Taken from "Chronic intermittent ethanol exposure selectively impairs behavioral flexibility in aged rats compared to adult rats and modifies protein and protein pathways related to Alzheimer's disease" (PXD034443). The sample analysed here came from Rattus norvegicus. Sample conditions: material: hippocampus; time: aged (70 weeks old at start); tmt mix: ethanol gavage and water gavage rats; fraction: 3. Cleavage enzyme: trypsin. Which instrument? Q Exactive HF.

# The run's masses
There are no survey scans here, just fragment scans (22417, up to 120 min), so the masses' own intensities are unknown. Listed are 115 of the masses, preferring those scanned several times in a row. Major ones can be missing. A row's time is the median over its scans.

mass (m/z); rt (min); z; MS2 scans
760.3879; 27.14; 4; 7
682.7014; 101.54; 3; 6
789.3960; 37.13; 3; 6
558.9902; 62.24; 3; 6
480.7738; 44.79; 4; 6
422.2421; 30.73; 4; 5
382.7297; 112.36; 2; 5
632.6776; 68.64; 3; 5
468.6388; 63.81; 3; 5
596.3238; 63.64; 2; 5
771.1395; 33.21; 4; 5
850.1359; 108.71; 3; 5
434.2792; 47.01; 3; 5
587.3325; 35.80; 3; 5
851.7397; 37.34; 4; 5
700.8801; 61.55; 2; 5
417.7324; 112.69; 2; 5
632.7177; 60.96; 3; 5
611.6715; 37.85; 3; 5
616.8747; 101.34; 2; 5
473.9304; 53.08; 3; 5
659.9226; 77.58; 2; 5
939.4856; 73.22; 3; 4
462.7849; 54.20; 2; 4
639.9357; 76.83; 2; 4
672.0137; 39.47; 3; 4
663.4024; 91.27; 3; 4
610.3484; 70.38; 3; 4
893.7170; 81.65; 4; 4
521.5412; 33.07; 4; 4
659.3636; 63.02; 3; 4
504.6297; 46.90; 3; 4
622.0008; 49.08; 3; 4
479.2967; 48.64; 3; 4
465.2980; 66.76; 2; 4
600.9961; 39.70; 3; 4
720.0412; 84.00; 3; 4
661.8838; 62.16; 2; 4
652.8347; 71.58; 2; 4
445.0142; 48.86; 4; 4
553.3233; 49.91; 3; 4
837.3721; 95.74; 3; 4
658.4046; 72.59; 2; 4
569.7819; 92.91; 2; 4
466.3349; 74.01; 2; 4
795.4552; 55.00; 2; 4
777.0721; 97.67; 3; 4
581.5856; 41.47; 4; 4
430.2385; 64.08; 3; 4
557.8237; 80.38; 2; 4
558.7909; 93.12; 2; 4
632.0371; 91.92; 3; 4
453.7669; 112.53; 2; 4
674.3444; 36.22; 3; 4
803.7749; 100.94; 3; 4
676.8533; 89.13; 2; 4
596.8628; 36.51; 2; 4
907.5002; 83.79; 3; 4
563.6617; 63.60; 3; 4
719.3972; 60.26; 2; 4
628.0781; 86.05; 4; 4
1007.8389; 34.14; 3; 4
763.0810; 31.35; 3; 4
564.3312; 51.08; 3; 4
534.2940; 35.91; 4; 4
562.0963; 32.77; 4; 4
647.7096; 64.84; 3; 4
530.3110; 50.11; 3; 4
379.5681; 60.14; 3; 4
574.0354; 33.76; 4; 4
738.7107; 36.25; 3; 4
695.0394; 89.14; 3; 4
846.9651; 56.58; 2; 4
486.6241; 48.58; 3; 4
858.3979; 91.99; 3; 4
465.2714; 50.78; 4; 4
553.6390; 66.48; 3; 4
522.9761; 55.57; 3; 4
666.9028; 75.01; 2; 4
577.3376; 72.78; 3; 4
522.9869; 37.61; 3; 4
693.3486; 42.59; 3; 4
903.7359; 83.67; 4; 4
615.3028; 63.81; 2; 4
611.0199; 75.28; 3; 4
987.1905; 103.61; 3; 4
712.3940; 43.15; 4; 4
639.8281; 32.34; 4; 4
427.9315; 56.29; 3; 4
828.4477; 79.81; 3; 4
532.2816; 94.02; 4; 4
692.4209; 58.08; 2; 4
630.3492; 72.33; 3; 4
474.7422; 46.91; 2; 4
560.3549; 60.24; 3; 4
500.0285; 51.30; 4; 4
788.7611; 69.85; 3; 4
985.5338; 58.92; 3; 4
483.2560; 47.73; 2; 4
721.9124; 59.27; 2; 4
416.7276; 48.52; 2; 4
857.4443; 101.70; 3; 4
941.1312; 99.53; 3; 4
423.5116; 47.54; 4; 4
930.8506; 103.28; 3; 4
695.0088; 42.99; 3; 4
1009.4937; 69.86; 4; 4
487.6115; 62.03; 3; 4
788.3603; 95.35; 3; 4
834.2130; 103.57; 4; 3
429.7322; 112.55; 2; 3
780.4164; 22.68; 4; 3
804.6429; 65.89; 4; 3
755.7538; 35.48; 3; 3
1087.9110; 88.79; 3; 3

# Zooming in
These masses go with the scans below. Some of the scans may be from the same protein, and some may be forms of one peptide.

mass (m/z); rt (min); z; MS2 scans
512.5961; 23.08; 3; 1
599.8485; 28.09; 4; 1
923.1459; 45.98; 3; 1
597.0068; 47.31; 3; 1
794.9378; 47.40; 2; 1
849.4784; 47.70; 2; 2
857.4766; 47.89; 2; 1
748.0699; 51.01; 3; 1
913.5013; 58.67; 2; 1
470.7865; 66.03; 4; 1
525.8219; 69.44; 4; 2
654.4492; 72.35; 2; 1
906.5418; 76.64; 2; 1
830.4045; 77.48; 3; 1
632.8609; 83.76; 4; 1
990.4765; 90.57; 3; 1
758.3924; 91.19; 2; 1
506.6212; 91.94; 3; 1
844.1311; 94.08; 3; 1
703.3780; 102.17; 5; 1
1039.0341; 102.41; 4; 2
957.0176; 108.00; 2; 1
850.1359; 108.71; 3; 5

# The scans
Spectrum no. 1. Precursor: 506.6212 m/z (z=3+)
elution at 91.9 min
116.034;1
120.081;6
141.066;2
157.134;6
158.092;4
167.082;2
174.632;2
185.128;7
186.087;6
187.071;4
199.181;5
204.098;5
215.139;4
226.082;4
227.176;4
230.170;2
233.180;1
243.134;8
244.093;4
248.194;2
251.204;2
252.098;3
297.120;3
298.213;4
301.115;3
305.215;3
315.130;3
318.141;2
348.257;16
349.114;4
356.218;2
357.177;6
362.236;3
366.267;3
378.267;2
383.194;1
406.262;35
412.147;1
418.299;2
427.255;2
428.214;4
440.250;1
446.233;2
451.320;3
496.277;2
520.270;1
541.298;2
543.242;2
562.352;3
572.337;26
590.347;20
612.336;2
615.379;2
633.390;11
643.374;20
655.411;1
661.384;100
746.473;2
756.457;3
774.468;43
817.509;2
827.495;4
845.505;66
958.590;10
Shortlist: {"[TMTpro]-TPSALAILENAN": "confident"}
Protein: Fructose-bisphosphate aldolase C (Aldoc, P09117)
Marked peaks:
116.034  y1-NH3
157.134  int AL-CO
185.128  int AL
186.087  y2-H2O
187.071  y2-NH3
199.181  int IL-CO
204.098  y2
215.139  int LE-CO
226.082  int EN-H2O
227.176  int IL
243.134  int LE
244.093  int EN
297.120  int ENA-H2O
298.213  int LAI
301.115  y3-NH3
305.215  cleaved tag
315.130  int ENA
318.141  y3
356.218  int ILE
357.177  int LEN
378.267  a1
406.262  b1
427.255  int AILE
428.214  int LENA
440.250  int PSALA
543.242  y5-NH3
562.352  a3
572.337  b3-H2O
590.347  b3
633.390  a4
643.374  b4-H2O
661.384  b4
746.473  a5
756.457  b5-H2O
774.468  b5
817.509  a6
827.495  b6-H2O
845.505  b6
958.590  b7

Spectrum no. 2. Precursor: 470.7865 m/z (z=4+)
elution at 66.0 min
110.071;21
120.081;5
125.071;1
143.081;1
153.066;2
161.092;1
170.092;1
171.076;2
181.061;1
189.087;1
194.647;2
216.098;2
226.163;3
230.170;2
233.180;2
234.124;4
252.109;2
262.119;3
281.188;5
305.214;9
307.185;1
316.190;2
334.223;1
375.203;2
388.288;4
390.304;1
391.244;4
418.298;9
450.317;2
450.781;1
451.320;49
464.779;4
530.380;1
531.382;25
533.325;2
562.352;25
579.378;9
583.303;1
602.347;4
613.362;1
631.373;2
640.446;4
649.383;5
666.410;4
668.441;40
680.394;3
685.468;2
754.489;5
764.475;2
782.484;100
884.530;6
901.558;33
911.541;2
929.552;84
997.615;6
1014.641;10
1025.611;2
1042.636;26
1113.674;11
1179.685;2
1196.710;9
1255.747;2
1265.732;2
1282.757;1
Shortlist: {"[TMTpro]-LLHNFLATSQK[TMTpro]": "confident"}
Protein: Acyl-CoA thioesterase 9 (Acot9, Q5U2X8)
Marked peaks:
110.071  immonium H
120.081  immonium F
161.092  int TS-CO
171.076  int TS-H2O
189.087  int TS
216.098  int SQ
226.163  y1++
234.124  int NF-CO
252.109  int HN
262.119  int NF
305.214  cleaved tag
375.203  int NFL
390.304  a1
418.298  b1
451.320  y1
531.382  b2
562.352  y2-NH3
579.378  y2
640.446  a3
649.383  y3-NH3
666.410  y3
668.441  b3
754.489  a4
764.475  b4-H2O
782.484  b4
901.558  a5
911.541  b5-H2O
929.552  b5
1014.641  a6
1025.611  b6-NH3
1042.636  b6
1113.674  b7
1196.710  b8-H2O

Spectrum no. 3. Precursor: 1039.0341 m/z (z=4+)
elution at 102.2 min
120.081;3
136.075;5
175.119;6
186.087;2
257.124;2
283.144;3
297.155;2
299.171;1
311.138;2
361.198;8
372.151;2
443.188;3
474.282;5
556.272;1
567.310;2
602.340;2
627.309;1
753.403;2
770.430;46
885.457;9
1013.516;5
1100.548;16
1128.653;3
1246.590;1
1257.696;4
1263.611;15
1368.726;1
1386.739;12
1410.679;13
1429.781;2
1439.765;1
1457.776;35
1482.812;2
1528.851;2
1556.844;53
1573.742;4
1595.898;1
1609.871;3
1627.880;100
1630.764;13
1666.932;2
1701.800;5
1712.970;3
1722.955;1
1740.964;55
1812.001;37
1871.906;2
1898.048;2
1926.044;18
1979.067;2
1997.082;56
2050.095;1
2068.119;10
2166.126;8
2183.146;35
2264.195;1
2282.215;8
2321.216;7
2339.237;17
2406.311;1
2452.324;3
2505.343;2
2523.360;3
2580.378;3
Shortlist: {"[TMTpro]-FDK[TMTpro]EEEAVAIANAADVGLAGYFYSQDPAQIWR": "confident"}
Protein: Succinate-semialdehyde dehydrogenase, mitochondrial (Aldh5a1, P51650)
Marked peaks:
120.081  immonium F
136.075  immonium Y
175.119  y1
186.087  int AN
257.124  int ANA
283.144  int YF-CO
297.155  int PAQ
299.171  int IAN
311.138  int YF
361.198  y2
372.151  int NAAD
474.282  y3
567.310  b2
602.340  y4
753.403  y6-NH3
770.430  y6
885.457  y7
1013.516  y8
1100.548  y9
1128.653  b4
1246.590  y10-NH3
1257.696  b5
1263.611  y10
1368.726  b6-H2O
1386.739  b6
1410.679  y11
1429.781  a7
1439.765  b7-H2O
1457.776  b7
1528.851  a8
1556.844  b8
1573.742  y12
1609.871  b9-H2O
1627.880  b9
1630.764  y13
1701.800  y14
1712.970  a10
1722.955  b10-H2O
1740.964  b10
1812.001  b11
1871.906  y16
1898.048  a12
1926.044  b12
1979.067  b13-H2O
1997.082  b13
2050.095  b14-H2O
2068.119  b14
2166.126  b15-NH3
2183.146  b15
2264.195  b16-H2O
2282.215  b16
2321.216  b17-H2O
2339.237  b17
2452.324  b18
2505.343  b19-H2O
2523.360  b19
2580.378  b20

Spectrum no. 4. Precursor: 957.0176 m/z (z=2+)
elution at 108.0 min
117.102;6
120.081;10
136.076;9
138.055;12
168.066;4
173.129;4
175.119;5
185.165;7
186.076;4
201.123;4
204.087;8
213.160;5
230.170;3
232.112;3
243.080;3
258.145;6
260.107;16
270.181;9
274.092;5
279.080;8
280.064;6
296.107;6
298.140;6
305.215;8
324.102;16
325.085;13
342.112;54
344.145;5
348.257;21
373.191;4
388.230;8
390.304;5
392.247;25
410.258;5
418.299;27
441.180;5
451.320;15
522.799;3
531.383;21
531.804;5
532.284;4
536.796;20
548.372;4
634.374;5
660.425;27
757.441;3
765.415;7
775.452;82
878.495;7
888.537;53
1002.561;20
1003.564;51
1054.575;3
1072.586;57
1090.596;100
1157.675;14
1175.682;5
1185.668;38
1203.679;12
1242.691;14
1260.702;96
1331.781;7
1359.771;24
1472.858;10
Shortlist: {"[TMTpro]-ILEDLDSLGVLVC[Carbamidomethyl]Y": "confident"}
Protein: Acyl-CoA thioesterase 9 (Acot9, Q5U2X8)
Marked peaks:
136.076  immonium Y
173.129  int SL-CO
185.165  int VL-CO
201.123  int SL
213.160  int VL
232.112  int VC[Carbamidomethyl]-CO
258.145  int SLG
260.107  int VC[Carbamidomethyl]
270.181  int LGV
305.215  cleaved tag
324.102  y2-H2O
342.112  y2
344.145  int DLD
373.191  int LVC[Carbamidomethyl]
390.304  a1
418.299  b1
441.180  y3
531.383  b2
660.425  b3
757.441  b4-H2O
775.452  b4
888.537  b5
1003.564  b6
1072.586  b7-H2O
1090.596  b7
1175.682  a8
1185.668  b8-H2O
1203.679  b8
1242.691  b9-H2O
1260.702  b9
1331.781  a10
1359.771  b10
1472.858  b11

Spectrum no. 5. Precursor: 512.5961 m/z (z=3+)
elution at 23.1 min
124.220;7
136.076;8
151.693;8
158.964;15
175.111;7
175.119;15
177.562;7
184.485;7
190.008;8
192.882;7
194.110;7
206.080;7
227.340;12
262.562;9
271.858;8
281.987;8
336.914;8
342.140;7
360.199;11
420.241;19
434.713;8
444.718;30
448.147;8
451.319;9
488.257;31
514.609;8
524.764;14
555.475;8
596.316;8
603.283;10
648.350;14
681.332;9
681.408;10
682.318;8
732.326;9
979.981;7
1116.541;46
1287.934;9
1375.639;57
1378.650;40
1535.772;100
Shortlist: {"[TMTpro]-DLDREDQGQR": "confident"}
Protein: Microtubule-associated protein 1A (Map1a, P34926)
Marked peaks:
175.119  y1
360.199  y3
420.241  b1
444.718  y7++
488.257  y4
524.764  b6++
603.283  y5
648.350  b3
681.332  b9++
732.326  y6
1116.541  y9
1535.772  precursor

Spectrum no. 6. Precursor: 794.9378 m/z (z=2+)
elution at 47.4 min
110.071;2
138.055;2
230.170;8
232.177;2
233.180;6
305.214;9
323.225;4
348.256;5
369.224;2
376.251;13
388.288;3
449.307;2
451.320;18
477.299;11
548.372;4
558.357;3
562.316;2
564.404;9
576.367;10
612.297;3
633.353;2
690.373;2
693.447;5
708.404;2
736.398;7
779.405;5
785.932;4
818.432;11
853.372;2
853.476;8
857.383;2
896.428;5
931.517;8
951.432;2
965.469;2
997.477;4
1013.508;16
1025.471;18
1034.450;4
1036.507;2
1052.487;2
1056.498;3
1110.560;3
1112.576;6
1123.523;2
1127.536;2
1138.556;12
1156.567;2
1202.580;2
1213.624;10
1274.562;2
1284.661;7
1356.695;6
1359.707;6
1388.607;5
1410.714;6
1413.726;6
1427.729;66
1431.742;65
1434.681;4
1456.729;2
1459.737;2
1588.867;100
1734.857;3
Shortlist: {"[TMTpro]-ATVC[Carbamidomethyl]C[Carbamidomethyl]ELK[TMTpro]": "confident"}
Protein: Elongator complex protein 6 (Elp6, B2RYG8)
Marked peaks:
305.214  cleaved tag
348.256  a1
376.251  b1
449.307  a2
451.320  y1
477.299  b2
548.372  a3
558.357  b3-H2O
564.404  y2
576.367  b3
693.447  y3
708.404  a4
736.398  b4
785.932  precursor-H2O++
853.476  y4
896.428  b5
997.477  a6
1013.508  y5
1025.471  b6
1110.560  a7
1112.576  y6
1138.556  b7
1213.624  y7
1588.867  precursor

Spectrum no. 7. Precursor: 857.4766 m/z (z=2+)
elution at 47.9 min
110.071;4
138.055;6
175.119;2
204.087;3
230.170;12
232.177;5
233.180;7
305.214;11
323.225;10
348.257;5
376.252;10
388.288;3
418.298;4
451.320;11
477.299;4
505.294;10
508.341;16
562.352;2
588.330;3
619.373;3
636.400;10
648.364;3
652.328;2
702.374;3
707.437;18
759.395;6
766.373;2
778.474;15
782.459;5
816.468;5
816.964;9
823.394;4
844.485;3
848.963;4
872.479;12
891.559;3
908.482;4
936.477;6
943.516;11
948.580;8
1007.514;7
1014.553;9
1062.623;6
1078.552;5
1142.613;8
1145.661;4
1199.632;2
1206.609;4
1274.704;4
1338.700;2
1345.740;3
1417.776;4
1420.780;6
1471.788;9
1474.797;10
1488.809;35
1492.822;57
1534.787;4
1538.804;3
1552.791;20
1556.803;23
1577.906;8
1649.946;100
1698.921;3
Shortlist: {"[TMTpro]-AEM[Oxidation]NGLAAQGK[TMTpro]": "confident"}
Protein: Fructose-bisphosphate aldolase C (Aldoc, P09117)
Marked peaks:
305.214  cleaved tag
348.257  a1
376.252  b1
451.320  y1
477.299  a2
505.294  b2
508.341  y2
588.330  b3-CH4SO
619.373  y3-NH3
636.400  y3
652.328  b3
702.374  b4-CH4SO
707.437  y4
759.395  b5-CH4SO
766.373  b4
778.474  y5
823.394  b5
848.963  precursor-NH3++
872.479  b6-CH4SO
891.559  y6
908.482  a6
936.477  b6
943.516  b7-CH4SO
948.580  y7
1007.514  b7
1014.553  b8-CH4SO
1062.623  y8
1078.552  b8
1142.613  b9-CH4SO
1145.661  y9-CH4SO
1199.632  b10-CH4SO
1206.609  b9
1274.704  y10-CH4SO
1338.700  y10

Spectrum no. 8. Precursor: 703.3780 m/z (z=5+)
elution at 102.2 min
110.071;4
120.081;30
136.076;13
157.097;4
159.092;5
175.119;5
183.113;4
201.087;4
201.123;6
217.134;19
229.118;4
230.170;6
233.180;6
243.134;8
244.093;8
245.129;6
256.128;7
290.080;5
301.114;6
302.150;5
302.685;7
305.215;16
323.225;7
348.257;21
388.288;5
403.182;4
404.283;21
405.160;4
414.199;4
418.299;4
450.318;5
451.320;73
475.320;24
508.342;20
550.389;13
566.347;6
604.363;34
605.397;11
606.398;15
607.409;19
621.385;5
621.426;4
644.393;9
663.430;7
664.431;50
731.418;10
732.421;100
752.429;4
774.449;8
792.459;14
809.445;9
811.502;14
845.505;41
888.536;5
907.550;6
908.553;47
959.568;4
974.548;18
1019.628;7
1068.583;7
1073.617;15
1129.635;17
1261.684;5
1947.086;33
Shortlist: {"[TMTpro]-VAEQLEVGMVGVNEGLISSVEC[Carbamidomethyl]PFGGVK[TMTpro]": "confident"}
Protein: Succinate-semialdehyde dehydrogenase, mitochondrial (Aldh5a1, P51650)
Marked peaks:
120.081  immonium F
157.097  int VG
183.113  int IS-H2O
201.087  int AE
201.123  int IS
217.134  int PF-CO
229.118  int EV
243.134  int LE
244.093  int NE
245.129  int PF
290.080  int EC[Carbamidomethyl]
301.114  int NEG
302.150  int PFG
305.215  cleaved tag
403.182  int SSVE
404.283  b1
405.160  int C[Carbamidomethyl]PF
414.199  int NEGL
451.320  y1
475.320  b2
550.389  y2
604.363  b3
607.409  y3
664.431  y4
732.421  b4
811.502  y5
845.505  b5
908.553  y6
974.548  b6
1068.583  y7
1073.617  b7
1261.684  b9

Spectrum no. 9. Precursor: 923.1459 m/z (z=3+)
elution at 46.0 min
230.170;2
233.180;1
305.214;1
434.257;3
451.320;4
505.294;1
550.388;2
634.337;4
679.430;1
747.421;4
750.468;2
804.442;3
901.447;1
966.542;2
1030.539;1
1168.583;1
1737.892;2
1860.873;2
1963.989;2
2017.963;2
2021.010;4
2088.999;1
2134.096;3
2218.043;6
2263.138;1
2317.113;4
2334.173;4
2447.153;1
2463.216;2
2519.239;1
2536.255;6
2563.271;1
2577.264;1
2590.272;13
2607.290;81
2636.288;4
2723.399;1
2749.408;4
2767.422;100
Shortlist: {"[TMTpro]-EAELGPENTAAREESEAEVK[TMTpro]": "confident"}
Protein: Microtubule-associated protein 1A (Map1a, P34926)
Marked peaks:
305.214  cleaved tag
434.257  b1
451.320  y1
505.294  b2
550.388  y2
634.337  b3
679.430  y3
747.421  b4
750.468  y4
804.442  b5
901.447  b14++
966.542  y6
1030.539  b7
1737.892  y13
1963.989  y15
2017.963  b16
2021.010  y16
2088.999  b17
2134.096  y17
2218.043  b18
2263.138  y18
2317.113  b19
2334.173  y19
2767.422  precursor

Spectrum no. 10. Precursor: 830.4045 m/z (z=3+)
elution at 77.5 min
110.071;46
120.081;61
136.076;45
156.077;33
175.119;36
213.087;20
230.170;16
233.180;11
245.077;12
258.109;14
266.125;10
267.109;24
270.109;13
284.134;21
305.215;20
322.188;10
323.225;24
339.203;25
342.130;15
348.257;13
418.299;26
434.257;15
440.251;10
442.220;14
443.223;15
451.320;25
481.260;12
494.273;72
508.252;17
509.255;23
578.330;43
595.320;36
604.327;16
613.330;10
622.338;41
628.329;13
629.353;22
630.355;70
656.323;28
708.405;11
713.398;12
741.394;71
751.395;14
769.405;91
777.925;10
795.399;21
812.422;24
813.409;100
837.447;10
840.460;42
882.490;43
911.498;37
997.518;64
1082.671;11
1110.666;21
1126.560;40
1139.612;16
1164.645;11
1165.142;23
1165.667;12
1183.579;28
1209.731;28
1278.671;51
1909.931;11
Shortlist: {"[TMTpro]-ESTFLDEGPDEQEITPLQH": "confident"}
Protein: Microtubule-associated protein 1A (Map1a, P34926)
Marked peaks:
110.071  immonium H
120.081  immonium F
156.077  y1
266.125  y2-H2O
267.109  y2-NH3
270.109  int GPD
284.134  y2
305.215  cleaved tag
339.203  int PLQ
342.130  int PDE
434.257  b1
440.251  int TPLQ
494.273  y4
595.320  y5
604.327  b3-H2O
622.338  b3
708.405  y6
751.395  b4-H2O
769.405  b4
837.447  y7
882.490  b5
997.518  b6
1126.560  b7
1183.579  b8

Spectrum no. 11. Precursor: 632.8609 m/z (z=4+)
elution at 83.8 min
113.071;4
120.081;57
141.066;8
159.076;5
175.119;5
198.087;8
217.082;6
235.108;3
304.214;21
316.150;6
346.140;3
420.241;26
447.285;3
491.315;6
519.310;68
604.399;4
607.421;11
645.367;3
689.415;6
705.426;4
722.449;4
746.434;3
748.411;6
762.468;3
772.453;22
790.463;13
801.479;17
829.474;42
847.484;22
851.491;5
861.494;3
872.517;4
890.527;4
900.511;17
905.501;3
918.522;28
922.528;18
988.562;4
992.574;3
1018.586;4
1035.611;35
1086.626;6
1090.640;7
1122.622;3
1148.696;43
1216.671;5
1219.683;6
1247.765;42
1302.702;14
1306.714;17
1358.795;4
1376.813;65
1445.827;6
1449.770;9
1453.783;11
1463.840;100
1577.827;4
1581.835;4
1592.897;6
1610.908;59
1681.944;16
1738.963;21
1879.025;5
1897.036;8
Shortlist: {"[TMTpro]-DVLGTGAFSEVILAEDK[TMTpro]R": "confident"}
Protein: Calcium/calmodulin-dependent protein kinase type 1 (Camk1, Q63450)
Marked peaks:
120.081  immonium F
141.066  int GT-H2O
159.076  int GT
175.119  y1
217.082  int SE
235.108  int FS
304.214  y2++
316.150  int SEV
420.241  b1
491.315  a2
519.310  b2
604.399  a3
607.421  y2
689.415  b4
705.426  y3-NH3
722.449  y3
762.468  a5
772.453  b5-H2O
790.463  b5
829.474  b6-H2O
847.484  b6
851.491  y4
890.527  a7
900.511  b7-H2O
905.501  y5-NH3
918.522  b7
922.528  y5
1018.586  y6-NH3
1035.611  y6
1148.696  y7
1247.765  y8
1358.795  y9-H2O
1376.813  y9
1445.827  y10-H2O
1463.840  y10
1592.897  y11-H2O
1610.908  y11
1681.944  y12
1738.963  y13
1879.025  y15-H2O
1897.036  y15

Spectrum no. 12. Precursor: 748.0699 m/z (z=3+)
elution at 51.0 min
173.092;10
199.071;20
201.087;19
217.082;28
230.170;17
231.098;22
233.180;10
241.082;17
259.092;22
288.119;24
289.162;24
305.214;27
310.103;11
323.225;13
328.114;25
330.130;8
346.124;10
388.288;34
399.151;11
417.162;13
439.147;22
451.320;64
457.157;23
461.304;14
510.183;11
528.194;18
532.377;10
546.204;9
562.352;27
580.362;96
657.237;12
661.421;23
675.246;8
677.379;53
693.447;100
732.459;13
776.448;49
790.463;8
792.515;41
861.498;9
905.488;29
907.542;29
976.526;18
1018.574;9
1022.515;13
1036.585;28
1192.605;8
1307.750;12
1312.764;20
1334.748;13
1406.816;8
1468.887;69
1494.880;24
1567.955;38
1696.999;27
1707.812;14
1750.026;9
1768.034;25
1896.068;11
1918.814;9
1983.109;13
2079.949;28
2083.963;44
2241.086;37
Shortlist: {"EESEAEVK[TMTpro]EDVIEK[TMTpro]": "confident"}
Protein: Microtubule-associated protein 1A (Map1a, P34926)
Marked peaks:
173.092  int EA-CO
199.071  int ES-H2O
201.087  int EA
217.082  int ES
231.098  a2
241.082  b2-H2O
259.092  b2
288.119  int SEA
305.214  cleaved tag
328.114  b3-H2O
330.130  int EAE
346.124  b3
417.162  int ESEA
451.320  y1
457.157  b4-H2O
528.194  b5-H2O
532.377  int VK[TMTpro]
546.204  b5
562.352  y2-H2O
580.362  y2
657.237  b6-H2O
661.421  int EVK[TMTpro]
675.246  b6
677.379  int K[TMTpro]ED
693.447  y3
732.459  int AEVK[TMTpro]
776.448  int VK[TMTpro]ED
790.463  int EVK[TMTpro]E
792.515  y4
907.542  y5
1018.574  y6-H2O
1036.585  y6
1468.887  y7
1567.955  y8
1696.999  y9
1750.026  y10-H2O
1768.034  y10

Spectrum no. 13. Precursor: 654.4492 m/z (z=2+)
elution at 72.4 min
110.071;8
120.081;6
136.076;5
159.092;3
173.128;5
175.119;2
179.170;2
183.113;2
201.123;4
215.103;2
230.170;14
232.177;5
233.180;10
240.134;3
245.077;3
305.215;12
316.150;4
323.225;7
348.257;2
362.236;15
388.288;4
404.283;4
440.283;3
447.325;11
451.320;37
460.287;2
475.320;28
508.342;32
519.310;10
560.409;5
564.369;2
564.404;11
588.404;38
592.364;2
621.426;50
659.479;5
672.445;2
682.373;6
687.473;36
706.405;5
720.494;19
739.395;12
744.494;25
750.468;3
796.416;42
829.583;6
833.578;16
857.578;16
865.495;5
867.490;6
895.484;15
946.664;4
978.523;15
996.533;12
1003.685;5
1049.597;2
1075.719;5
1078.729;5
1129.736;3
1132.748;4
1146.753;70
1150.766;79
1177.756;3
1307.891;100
Shortlist: {"[TMTpro]-GILVGIK[TMTpro]": "confident"}
Protein: Fructose-bisphosphate aldolase C (Aldoc, P09117)
Marked peaks:
305.215  cleaved tag
362.236  b1
447.325  a2
451.320  y1
475.320  b2
560.409  a3
564.404  y2
588.404  b3
621.426  y3
659.479  a4
687.473  b4
720.494  y4
744.494  b5
829.583  a6
833.578  y5
857.578  b6
946.664  y6
1307.891  precursor

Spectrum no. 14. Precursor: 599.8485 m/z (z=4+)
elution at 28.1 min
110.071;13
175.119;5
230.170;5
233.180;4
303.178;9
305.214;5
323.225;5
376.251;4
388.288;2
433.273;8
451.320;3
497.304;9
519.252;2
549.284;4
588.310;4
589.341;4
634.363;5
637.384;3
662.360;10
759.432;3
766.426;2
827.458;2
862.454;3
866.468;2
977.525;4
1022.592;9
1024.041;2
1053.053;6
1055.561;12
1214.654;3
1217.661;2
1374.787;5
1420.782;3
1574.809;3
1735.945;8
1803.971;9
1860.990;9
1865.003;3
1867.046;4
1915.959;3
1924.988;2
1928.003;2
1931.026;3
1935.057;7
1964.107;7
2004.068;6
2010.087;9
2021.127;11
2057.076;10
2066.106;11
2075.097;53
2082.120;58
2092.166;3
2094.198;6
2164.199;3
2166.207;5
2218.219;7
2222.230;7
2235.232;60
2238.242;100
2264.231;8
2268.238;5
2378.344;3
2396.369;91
Shortlist: {"[TMTpro]-AGPPAEK[TMTpro]DK[TMTpro]ASEQR": "probable"}
Protein: Microtubule-associated protein 1A (Map1a, P34926)
Marked peaks:
175.119  y1
303.178  y2
305.214  cleaved tag
376.251  b1
433.273  b2
519.252  y4
827.458  b6
1022.592  y6
1374.787  b8
1867.046  y11
1964.107  y12
2021.127  y13
2094.198  b12
2396.369  precursor

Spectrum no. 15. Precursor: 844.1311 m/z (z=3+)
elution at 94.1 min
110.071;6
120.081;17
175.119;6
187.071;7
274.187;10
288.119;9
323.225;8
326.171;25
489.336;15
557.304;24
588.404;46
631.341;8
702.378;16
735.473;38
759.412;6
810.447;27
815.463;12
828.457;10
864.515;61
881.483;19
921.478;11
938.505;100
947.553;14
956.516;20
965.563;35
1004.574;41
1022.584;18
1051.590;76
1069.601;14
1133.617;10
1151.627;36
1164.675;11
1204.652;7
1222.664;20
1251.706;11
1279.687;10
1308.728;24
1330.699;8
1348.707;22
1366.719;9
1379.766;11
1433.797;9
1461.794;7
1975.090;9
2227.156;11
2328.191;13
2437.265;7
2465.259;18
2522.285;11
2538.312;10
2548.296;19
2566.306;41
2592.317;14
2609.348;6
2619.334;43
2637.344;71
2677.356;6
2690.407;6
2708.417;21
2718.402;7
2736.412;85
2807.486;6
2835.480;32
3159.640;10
Shortlist: {"[TMTpro]-AIVFETGEAGSILGAGT[Dehydrated]LPGEVR": "probable"}
Protein: a variant or close relative of Microtubule-associated protein 1A (Map1a, P34926)
Marked peaks:
120.081  immonium F
175.119  y1
187.071  int GE
274.187  y2
288.119  int ETG
489.336  b2
557.304  y5
588.404  b3
735.473  b4
810.447  y8
864.515  b5
881.483  y9
921.478  y10-NH3
938.505  y10
947.553  b6-H2O
965.563  b6
1004.574  b7-H2O
1022.584  b7
1051.590  y11
1133.617  b8-H2O
1151.627  b8
1164.675  y12
1204.652  b9-H2O
1222.664  b9
1251.706  y13
1279.687  b10
1308.728  y14
1348.707  b11-H2O
1366.719  b11
1379.766  y15
1461.794  b12-H2O

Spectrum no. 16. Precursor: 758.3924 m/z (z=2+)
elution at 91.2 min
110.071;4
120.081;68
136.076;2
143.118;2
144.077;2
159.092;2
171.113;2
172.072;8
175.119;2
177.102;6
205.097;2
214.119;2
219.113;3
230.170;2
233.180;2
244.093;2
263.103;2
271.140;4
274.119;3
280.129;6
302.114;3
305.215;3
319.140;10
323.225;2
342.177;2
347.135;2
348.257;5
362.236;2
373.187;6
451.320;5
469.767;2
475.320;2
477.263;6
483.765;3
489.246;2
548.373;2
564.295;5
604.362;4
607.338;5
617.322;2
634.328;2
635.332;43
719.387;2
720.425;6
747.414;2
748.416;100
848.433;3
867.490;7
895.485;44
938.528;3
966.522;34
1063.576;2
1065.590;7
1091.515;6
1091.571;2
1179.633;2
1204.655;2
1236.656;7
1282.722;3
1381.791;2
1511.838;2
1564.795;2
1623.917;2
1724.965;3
Shortlist: {"[TMTpro]-GDSALFAVNGFN": "confident"}
Protein: Microtubule-associated protein 1A (Map1a, P34926) (or a close relative)
Marked peaks:
120.081  immonium F
143.118  int AV-CO
144.077  int NG-CO
171.113  int AV
172.072  int NG
177.102  int GF-CO
205.097  int GF
214.119  int VN
219.113  int FA
263.103  y2-NH3
271.140  int VNG
280.129  y2
305.215  cleaved tag
319.140  y3-H2O
342.177  int AVNG
362.236  b1
477.263  b2
564.295  b3
607.338  a4
617.322  b4-H2O
635.332  b4
720.425  a5
748.416  b5
867.490  a6
895.485  b6
938.528  a7
966.522  b7
1065.590  b8
1179.633  b9
1236.656  b10

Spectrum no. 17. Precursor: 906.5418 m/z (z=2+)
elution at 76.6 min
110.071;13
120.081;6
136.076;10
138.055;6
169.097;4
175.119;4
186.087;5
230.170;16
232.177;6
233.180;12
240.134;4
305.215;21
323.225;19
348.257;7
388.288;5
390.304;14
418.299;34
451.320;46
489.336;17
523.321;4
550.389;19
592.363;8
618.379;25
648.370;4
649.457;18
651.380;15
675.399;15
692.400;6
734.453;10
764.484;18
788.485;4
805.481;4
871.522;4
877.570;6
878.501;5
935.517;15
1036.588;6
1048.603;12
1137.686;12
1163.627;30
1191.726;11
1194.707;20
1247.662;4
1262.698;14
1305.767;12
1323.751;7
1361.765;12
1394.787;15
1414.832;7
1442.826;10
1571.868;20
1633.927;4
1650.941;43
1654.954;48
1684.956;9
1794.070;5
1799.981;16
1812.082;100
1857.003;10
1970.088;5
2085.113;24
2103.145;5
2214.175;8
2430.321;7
Shortlist: {"[TMTpro]-IAEGPYIDVVK[TMTpro]": "confident"}
Protein: Sorting nexin 14 (Snx14, A0A8I6AT69)
Marked peaks:
136.076  immonium Y
305.215  cleaved tag
390.304  a1
418.299  b1
451.320  y1
489.336  b2
550.389  y2
618.379  b3
649.457  y3
675.399  b4
764.484  y4
877.570  y5
935.517  b6
1048.603  b7
1137.686  y7
1163.627  b8
1194.707  y8
1262.698  b9
1323.751  y9
1361.765  b10
1394.787  y10
1812.082  precursor

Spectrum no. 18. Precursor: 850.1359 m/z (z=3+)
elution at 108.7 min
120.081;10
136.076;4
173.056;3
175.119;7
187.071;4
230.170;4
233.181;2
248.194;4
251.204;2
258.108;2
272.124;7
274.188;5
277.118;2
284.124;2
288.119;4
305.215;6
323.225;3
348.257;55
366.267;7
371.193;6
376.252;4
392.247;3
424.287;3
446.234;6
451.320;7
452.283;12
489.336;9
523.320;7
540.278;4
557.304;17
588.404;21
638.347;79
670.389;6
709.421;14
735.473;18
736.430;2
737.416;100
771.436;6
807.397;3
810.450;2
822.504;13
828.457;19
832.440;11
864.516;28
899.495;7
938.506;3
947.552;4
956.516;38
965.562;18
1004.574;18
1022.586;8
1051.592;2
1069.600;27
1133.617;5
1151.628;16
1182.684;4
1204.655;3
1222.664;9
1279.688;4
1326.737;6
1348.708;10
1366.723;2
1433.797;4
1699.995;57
Compared with scan 15, the neutral mass is about 18.01 Da heavier. The peaks in common include scan 15's b7, b8, b9, b10, b11, y1, y2 and y5. Moved by the same mass: scan 15's y8 to 828.457, y9 to 899.495, y10 to 956.516, y11 to 1069.600, y12 to 1182.684.
Shortlist: {"[TMTpro]-AIVFETGEAGSILGAGTLPGEVR": "confident"}
Protein: a variant or close relative of Microtubule-associated protein 1A (Map1a, P34926)
Marked peaks:
120.081  immonium F
175.119  y1
187.071  int GE
258.108  int GEA
274.188  y2
277.118  int FE
284.124  int PGE
288.119  int ETG
305.215  cleaved tag
348.257  a1
376.252  b1
489.336  b2
540.278  y5-NH3
557.304  y5
588.404  b3
670.389  y6
735.473  b4
771.436  y7
810.450  y8-H2O
828.457  y8
864.516  b5
899.495  y9
938.506  y10-H2O
947.552  b6-H2O
956.516  y10
965.562  b6
1004.574  b7-H2O
1022.586  b7
1051.592  y11-H2O
1069.600  y11
1133.617  b8-H2O
1151.628  b8
1182.684  y12
1204.655  b9-H2O
1222.664  b9
1279.688  b10
1326.737  y14
1348.708  b11-H2O
1366.723  b11

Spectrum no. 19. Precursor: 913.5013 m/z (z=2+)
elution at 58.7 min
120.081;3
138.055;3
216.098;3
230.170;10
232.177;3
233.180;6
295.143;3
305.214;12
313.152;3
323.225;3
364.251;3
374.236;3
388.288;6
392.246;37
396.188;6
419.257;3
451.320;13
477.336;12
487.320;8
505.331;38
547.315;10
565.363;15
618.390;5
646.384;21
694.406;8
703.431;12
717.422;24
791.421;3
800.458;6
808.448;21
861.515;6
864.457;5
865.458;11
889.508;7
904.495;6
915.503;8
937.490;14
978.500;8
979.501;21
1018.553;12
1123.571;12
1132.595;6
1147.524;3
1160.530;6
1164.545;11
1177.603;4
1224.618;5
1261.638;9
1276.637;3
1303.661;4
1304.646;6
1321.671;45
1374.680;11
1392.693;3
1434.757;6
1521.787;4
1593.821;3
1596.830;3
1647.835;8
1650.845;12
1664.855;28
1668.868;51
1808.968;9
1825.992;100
Shortlist: {"[TMTpro]-SLPTWENENK[TMTpro]": "confident"}
Protein: Cellular retinoic acid-binding protein 1 (Crabp1, P62966)
Marked peaks:
305.214  cleaved tag
364.251  a1
392.246  b1
451.320  y1
477.336  a2
487.320  b2-H2O
505.331  b2
565.363  y2
694.406  y3
703.431  b4
791.421  y4-NH3
808.448  y4
861.515  a5
889.508  b5
904.495  precursor-H2O++
937.490  y5
1018.553  b6
1123.571  y6
1132.595  b7
1224.618  y7
1261.638  b8
1303.661  y8-H2O
1304.646  y8-NH3
1321.671  y8
1434.757  y9
1825.992  precursor

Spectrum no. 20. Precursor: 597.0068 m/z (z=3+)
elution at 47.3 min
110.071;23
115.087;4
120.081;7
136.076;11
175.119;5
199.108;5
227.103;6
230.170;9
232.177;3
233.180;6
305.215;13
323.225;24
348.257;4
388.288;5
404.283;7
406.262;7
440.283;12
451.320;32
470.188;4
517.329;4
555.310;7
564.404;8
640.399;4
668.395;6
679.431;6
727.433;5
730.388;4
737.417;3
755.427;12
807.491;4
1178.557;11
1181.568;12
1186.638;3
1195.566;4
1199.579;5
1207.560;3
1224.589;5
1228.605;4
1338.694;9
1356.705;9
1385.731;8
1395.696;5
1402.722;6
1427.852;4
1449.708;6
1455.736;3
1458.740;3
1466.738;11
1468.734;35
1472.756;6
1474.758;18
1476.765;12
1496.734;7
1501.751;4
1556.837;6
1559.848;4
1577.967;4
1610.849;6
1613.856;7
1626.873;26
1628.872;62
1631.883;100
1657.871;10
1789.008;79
Shortlist: {"[TMTpro]-YSLSPEQDIK[TMTpro] picked at isotope +1": "probable"}
Protein: Acyl-CoA thioesterase 9 (Acot9, Q5U2X8)
Marked peaks:
136.076  immonium Y
305.215  cleaved tag
440.283  a1
451.320  y1
555.310  b2
564.404  y2
640.399  a3
668.395  b3
679.431  y3
727.433  a4
737.417  b4-H2O
755.427  b4
807.491  y4

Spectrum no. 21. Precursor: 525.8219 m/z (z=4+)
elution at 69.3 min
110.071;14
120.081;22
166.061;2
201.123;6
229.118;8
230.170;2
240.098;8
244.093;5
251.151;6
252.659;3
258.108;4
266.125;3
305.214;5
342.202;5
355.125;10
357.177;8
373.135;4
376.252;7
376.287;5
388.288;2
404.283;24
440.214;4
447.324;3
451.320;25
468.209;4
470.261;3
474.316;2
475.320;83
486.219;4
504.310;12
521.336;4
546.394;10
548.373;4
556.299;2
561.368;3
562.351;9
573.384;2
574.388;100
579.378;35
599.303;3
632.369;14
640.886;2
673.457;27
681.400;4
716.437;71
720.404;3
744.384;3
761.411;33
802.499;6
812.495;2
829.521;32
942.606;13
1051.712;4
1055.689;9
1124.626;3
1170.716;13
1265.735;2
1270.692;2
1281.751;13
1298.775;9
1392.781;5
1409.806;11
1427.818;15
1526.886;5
Shortlist: {"[TMTpro]-VAVVEQDLIIHQK[TMTpro]": "confident"}
Protein: Microtubule-associated protein 1A (Map1a, P34926)
Marked peaks:
110.071  immonium H
201.123  int VE-CO
229.118  int VE
240.098  int EQ-H2O
244.093  int QD
251.151  int IH
258.108  int EQ
266.125  int HQ
305.214  cleaved tag
342.202  int DLI
355.125  int EQD-H2O
357.177  int VEQ
373.135  int EQD
376.287  a1
404.283  b1
447.324  a2
451.320  y1
470.261  int QDLI
475.320  b2
486.219  int EQDL
546.394  a3
561.368  y2-H2O
562.351  y2-NH3
574.388  b3
579.378  y2
640.886  y8-H2O++
673.457  b4
716.437  y3
802.499  b5
812.495  y4-NH3
829.521  y4
942.606  y5
1055.689  y6
1170.716  y7
1281.751  y8-NH3
1298.775  y8
1409.806  y9-H2O
1427.818  y9
1526.886  y10

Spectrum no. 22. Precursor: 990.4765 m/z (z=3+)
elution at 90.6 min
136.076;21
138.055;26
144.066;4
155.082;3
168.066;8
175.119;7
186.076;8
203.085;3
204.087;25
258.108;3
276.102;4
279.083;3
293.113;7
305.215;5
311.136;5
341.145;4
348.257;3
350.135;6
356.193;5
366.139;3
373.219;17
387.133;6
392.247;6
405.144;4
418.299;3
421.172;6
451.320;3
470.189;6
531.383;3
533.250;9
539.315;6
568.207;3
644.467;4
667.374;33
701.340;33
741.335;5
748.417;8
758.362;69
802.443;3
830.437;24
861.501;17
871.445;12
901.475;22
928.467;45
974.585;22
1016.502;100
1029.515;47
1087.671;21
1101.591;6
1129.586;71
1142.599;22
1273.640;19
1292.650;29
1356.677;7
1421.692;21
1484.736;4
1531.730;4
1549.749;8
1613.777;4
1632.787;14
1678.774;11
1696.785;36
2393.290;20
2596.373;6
Shortlist: {"[TMTpro]-SFQYADIYEQM[Oxidation]MLTGLGPAC[Carbamidomethyl]PTR": "confident"}
Protein: Microtubule-associated protein 1A (Map1a, P34926)
Marked peaks:
136.076  immonium Y
155.082  int GP
175.119  y1
258.108  int EQ
276.102  int QM[Oxidation]
279.083  int M[Oxidation]M
293.113  int YE
305.215  cleaved tag
350.135  int YAD
356.193  y3-NH3
373.219  y3
387.133  int EQM[Oxidation]-H2O
392.247  b1
405.144  int EQM[Oxidation]
421.172  int YEQ
533.250  y4
539.315  b2
568.207  int YEQM[Oxidation]
667.374  b3
701.340  y6
741.335  y7-NH3
758.362  y7
802.443  a4
830.437  b4
871.445  y8
901.475  b5
928.467  y9
1016.502  b6
1029.515  y10
1101.591  a7
1129.586  b7
1142.599  y11
1273.640  y12
1292.650  b8
1356.677  y13-CH4SO
1421.692  b9
1484.736  y14-CH4SO
1531.730  b10-H2O
1549.749  b10
1613.777  y15-CH4SO
1632.787  b11-CH4SO
1678.774  b11-H2O
1696.785  b11

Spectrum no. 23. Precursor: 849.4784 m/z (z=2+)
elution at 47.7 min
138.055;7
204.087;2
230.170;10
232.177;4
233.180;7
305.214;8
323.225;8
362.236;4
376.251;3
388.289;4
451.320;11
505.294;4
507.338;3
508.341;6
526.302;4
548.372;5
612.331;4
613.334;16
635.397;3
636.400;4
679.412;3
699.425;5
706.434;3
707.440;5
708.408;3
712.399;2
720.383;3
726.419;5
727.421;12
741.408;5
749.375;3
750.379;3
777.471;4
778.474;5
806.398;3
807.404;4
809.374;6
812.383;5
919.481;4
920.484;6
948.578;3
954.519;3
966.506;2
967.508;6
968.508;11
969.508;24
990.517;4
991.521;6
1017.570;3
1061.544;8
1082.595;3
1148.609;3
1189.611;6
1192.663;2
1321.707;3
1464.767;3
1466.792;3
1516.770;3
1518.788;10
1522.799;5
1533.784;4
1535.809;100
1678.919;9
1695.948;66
Relative to scan 7, the neutral mass is about 16.00 Da lighter. Recurring here: scan 7's b1, b2, y1, y2, y3, y4, y5 and y7. Shifted by that mass: that scan's b4 to 750.379, b5 to 807.404, b6 to 920.484, b7 to 991.521.
Shortlist: {"[TMTpro]-AEMNGLAAQGK[TMTpro]": "probable"}
Protein: Fructose-bisphosphate aldolase C (Aldoc, P09117)
Marked peaks:
305.214  cleaved tag
376.251  b1
451.320  y1
505.294  b2
508.341  y2
636.400  y3
707.440  y4
750.379  b4
778.474  y5
807.404  b5
920.484  b6
948.578  y7
991.521  b7

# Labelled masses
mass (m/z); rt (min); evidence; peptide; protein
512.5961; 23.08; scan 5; [TMTpro]-DLDREDQGQR; Map1a
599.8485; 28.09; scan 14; [TMTpro]-AGPPAEK[TMTpro]DK[TMTpro]ASEQR; Map1a
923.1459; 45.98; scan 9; [TMTpro]-EAELGPENTAAREESEAEVK[TMTpro]; Map1a
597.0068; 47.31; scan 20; [TMTpro]-YSLSPEQDIK[TMTpro] picked at isotope +1; Acot9
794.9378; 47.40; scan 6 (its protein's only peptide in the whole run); [TMTpro]-ATVC[Carbamidomethyl]C[Carbamidomethyl]ELK[TMTpro]; Elp6 (rests on one peptide)
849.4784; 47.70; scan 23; [TMTpro]-AEMNGLAAQGK[TMTpro]; Aldoc
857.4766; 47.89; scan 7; [TMTpro]-AEM[Oxidation]NGLAAQGK[TMTpro]; Aldoc
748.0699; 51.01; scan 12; EESEAEVK[TMTpro]EDVIEK[TMTpro]; Map1a
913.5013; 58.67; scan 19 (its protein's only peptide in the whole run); [TMTpro]-SLPTWENENK[TMTpro]; Crabp1 (rests on one peptide)
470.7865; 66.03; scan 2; [TMTpro]-LLHNFLATSQK[TMTpro]; Acot9
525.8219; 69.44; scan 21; [TMTpro]-VAVVEQDLIIHQK[TMTpro]; Map1a
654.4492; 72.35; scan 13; [TMTpro]-GILVGIK[TMTpro]; Aldoc
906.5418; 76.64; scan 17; [TMTpro]-IAEGPYIDVVK[TMTpro]; Snx14
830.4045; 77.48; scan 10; [TMTpro]-ESTFLDEGPDEQEITPLQH; Map1a
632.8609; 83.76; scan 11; [TMTpro]-DVLGTGAFSEVILAEDK[TMTpro]R; Camk1
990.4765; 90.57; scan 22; [TMTpro]-SFQYADIYEQM[Oxidation]MLTGLGPAC[Carbamidomethyl]PTR; Map1a
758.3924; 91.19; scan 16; [TMTpro]-GDSALFAVNGFN; Map1a (or a close relative)
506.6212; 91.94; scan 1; [TMTpro]-TPSALAILENAN; Aldoc
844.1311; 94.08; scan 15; [TMTpro]-AIVFETGEAGSILGAGT[Dehydrated]LPGEVR; a variant or close relative of Map1a
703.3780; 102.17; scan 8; [TMTpro]-VAEQLEVGMVGVNEGLISSVEC[Carbamidomethyl]PFGGVK[TMTpro]; Aldh5a1
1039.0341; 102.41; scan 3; [TMTpro]-FDK[TMTpro]EEEAVAIANAADVGLAGYFYSQDPAQIWR; Aldh5a1
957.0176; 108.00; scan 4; [TMTpro]-ILEDLDSLGVLVC[Carbamidomethyl]Y; Acot9
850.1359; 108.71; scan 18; [TMTpro]-AIVFETGEAGSILGAGTLPGEVR; a variant or close relative of Map1a

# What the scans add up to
- Scans 1, 7, 13 and 23: 3 peptides of Fructose-bisphosphate aldolase C (Aldoc, P09117). These scans cover residues 102-108, 158-169 and 332-342 of its 363 residues.
- Scans 2, 4 and 20: 3 peptides of Acyl-CoA thioesterase 9 (Acot9, Q5U2X8). These scans cover residues 65-75, 115-128 and 156-165 of its 439 residues.
- Scans 3 and 8: 2 peptides of Succinate-semialdehyde dehydrogenase, mitochondrial (Aldh5a1, P51650). These scans cover residues 437-496 of its 523 residues.
- Scans 5, 9, 10, 12, 14, 15, 16, 18, 21 and 22: 9 peptides of Microtubule-associated protein 1A (Map1a, P34926) or of its close relatives.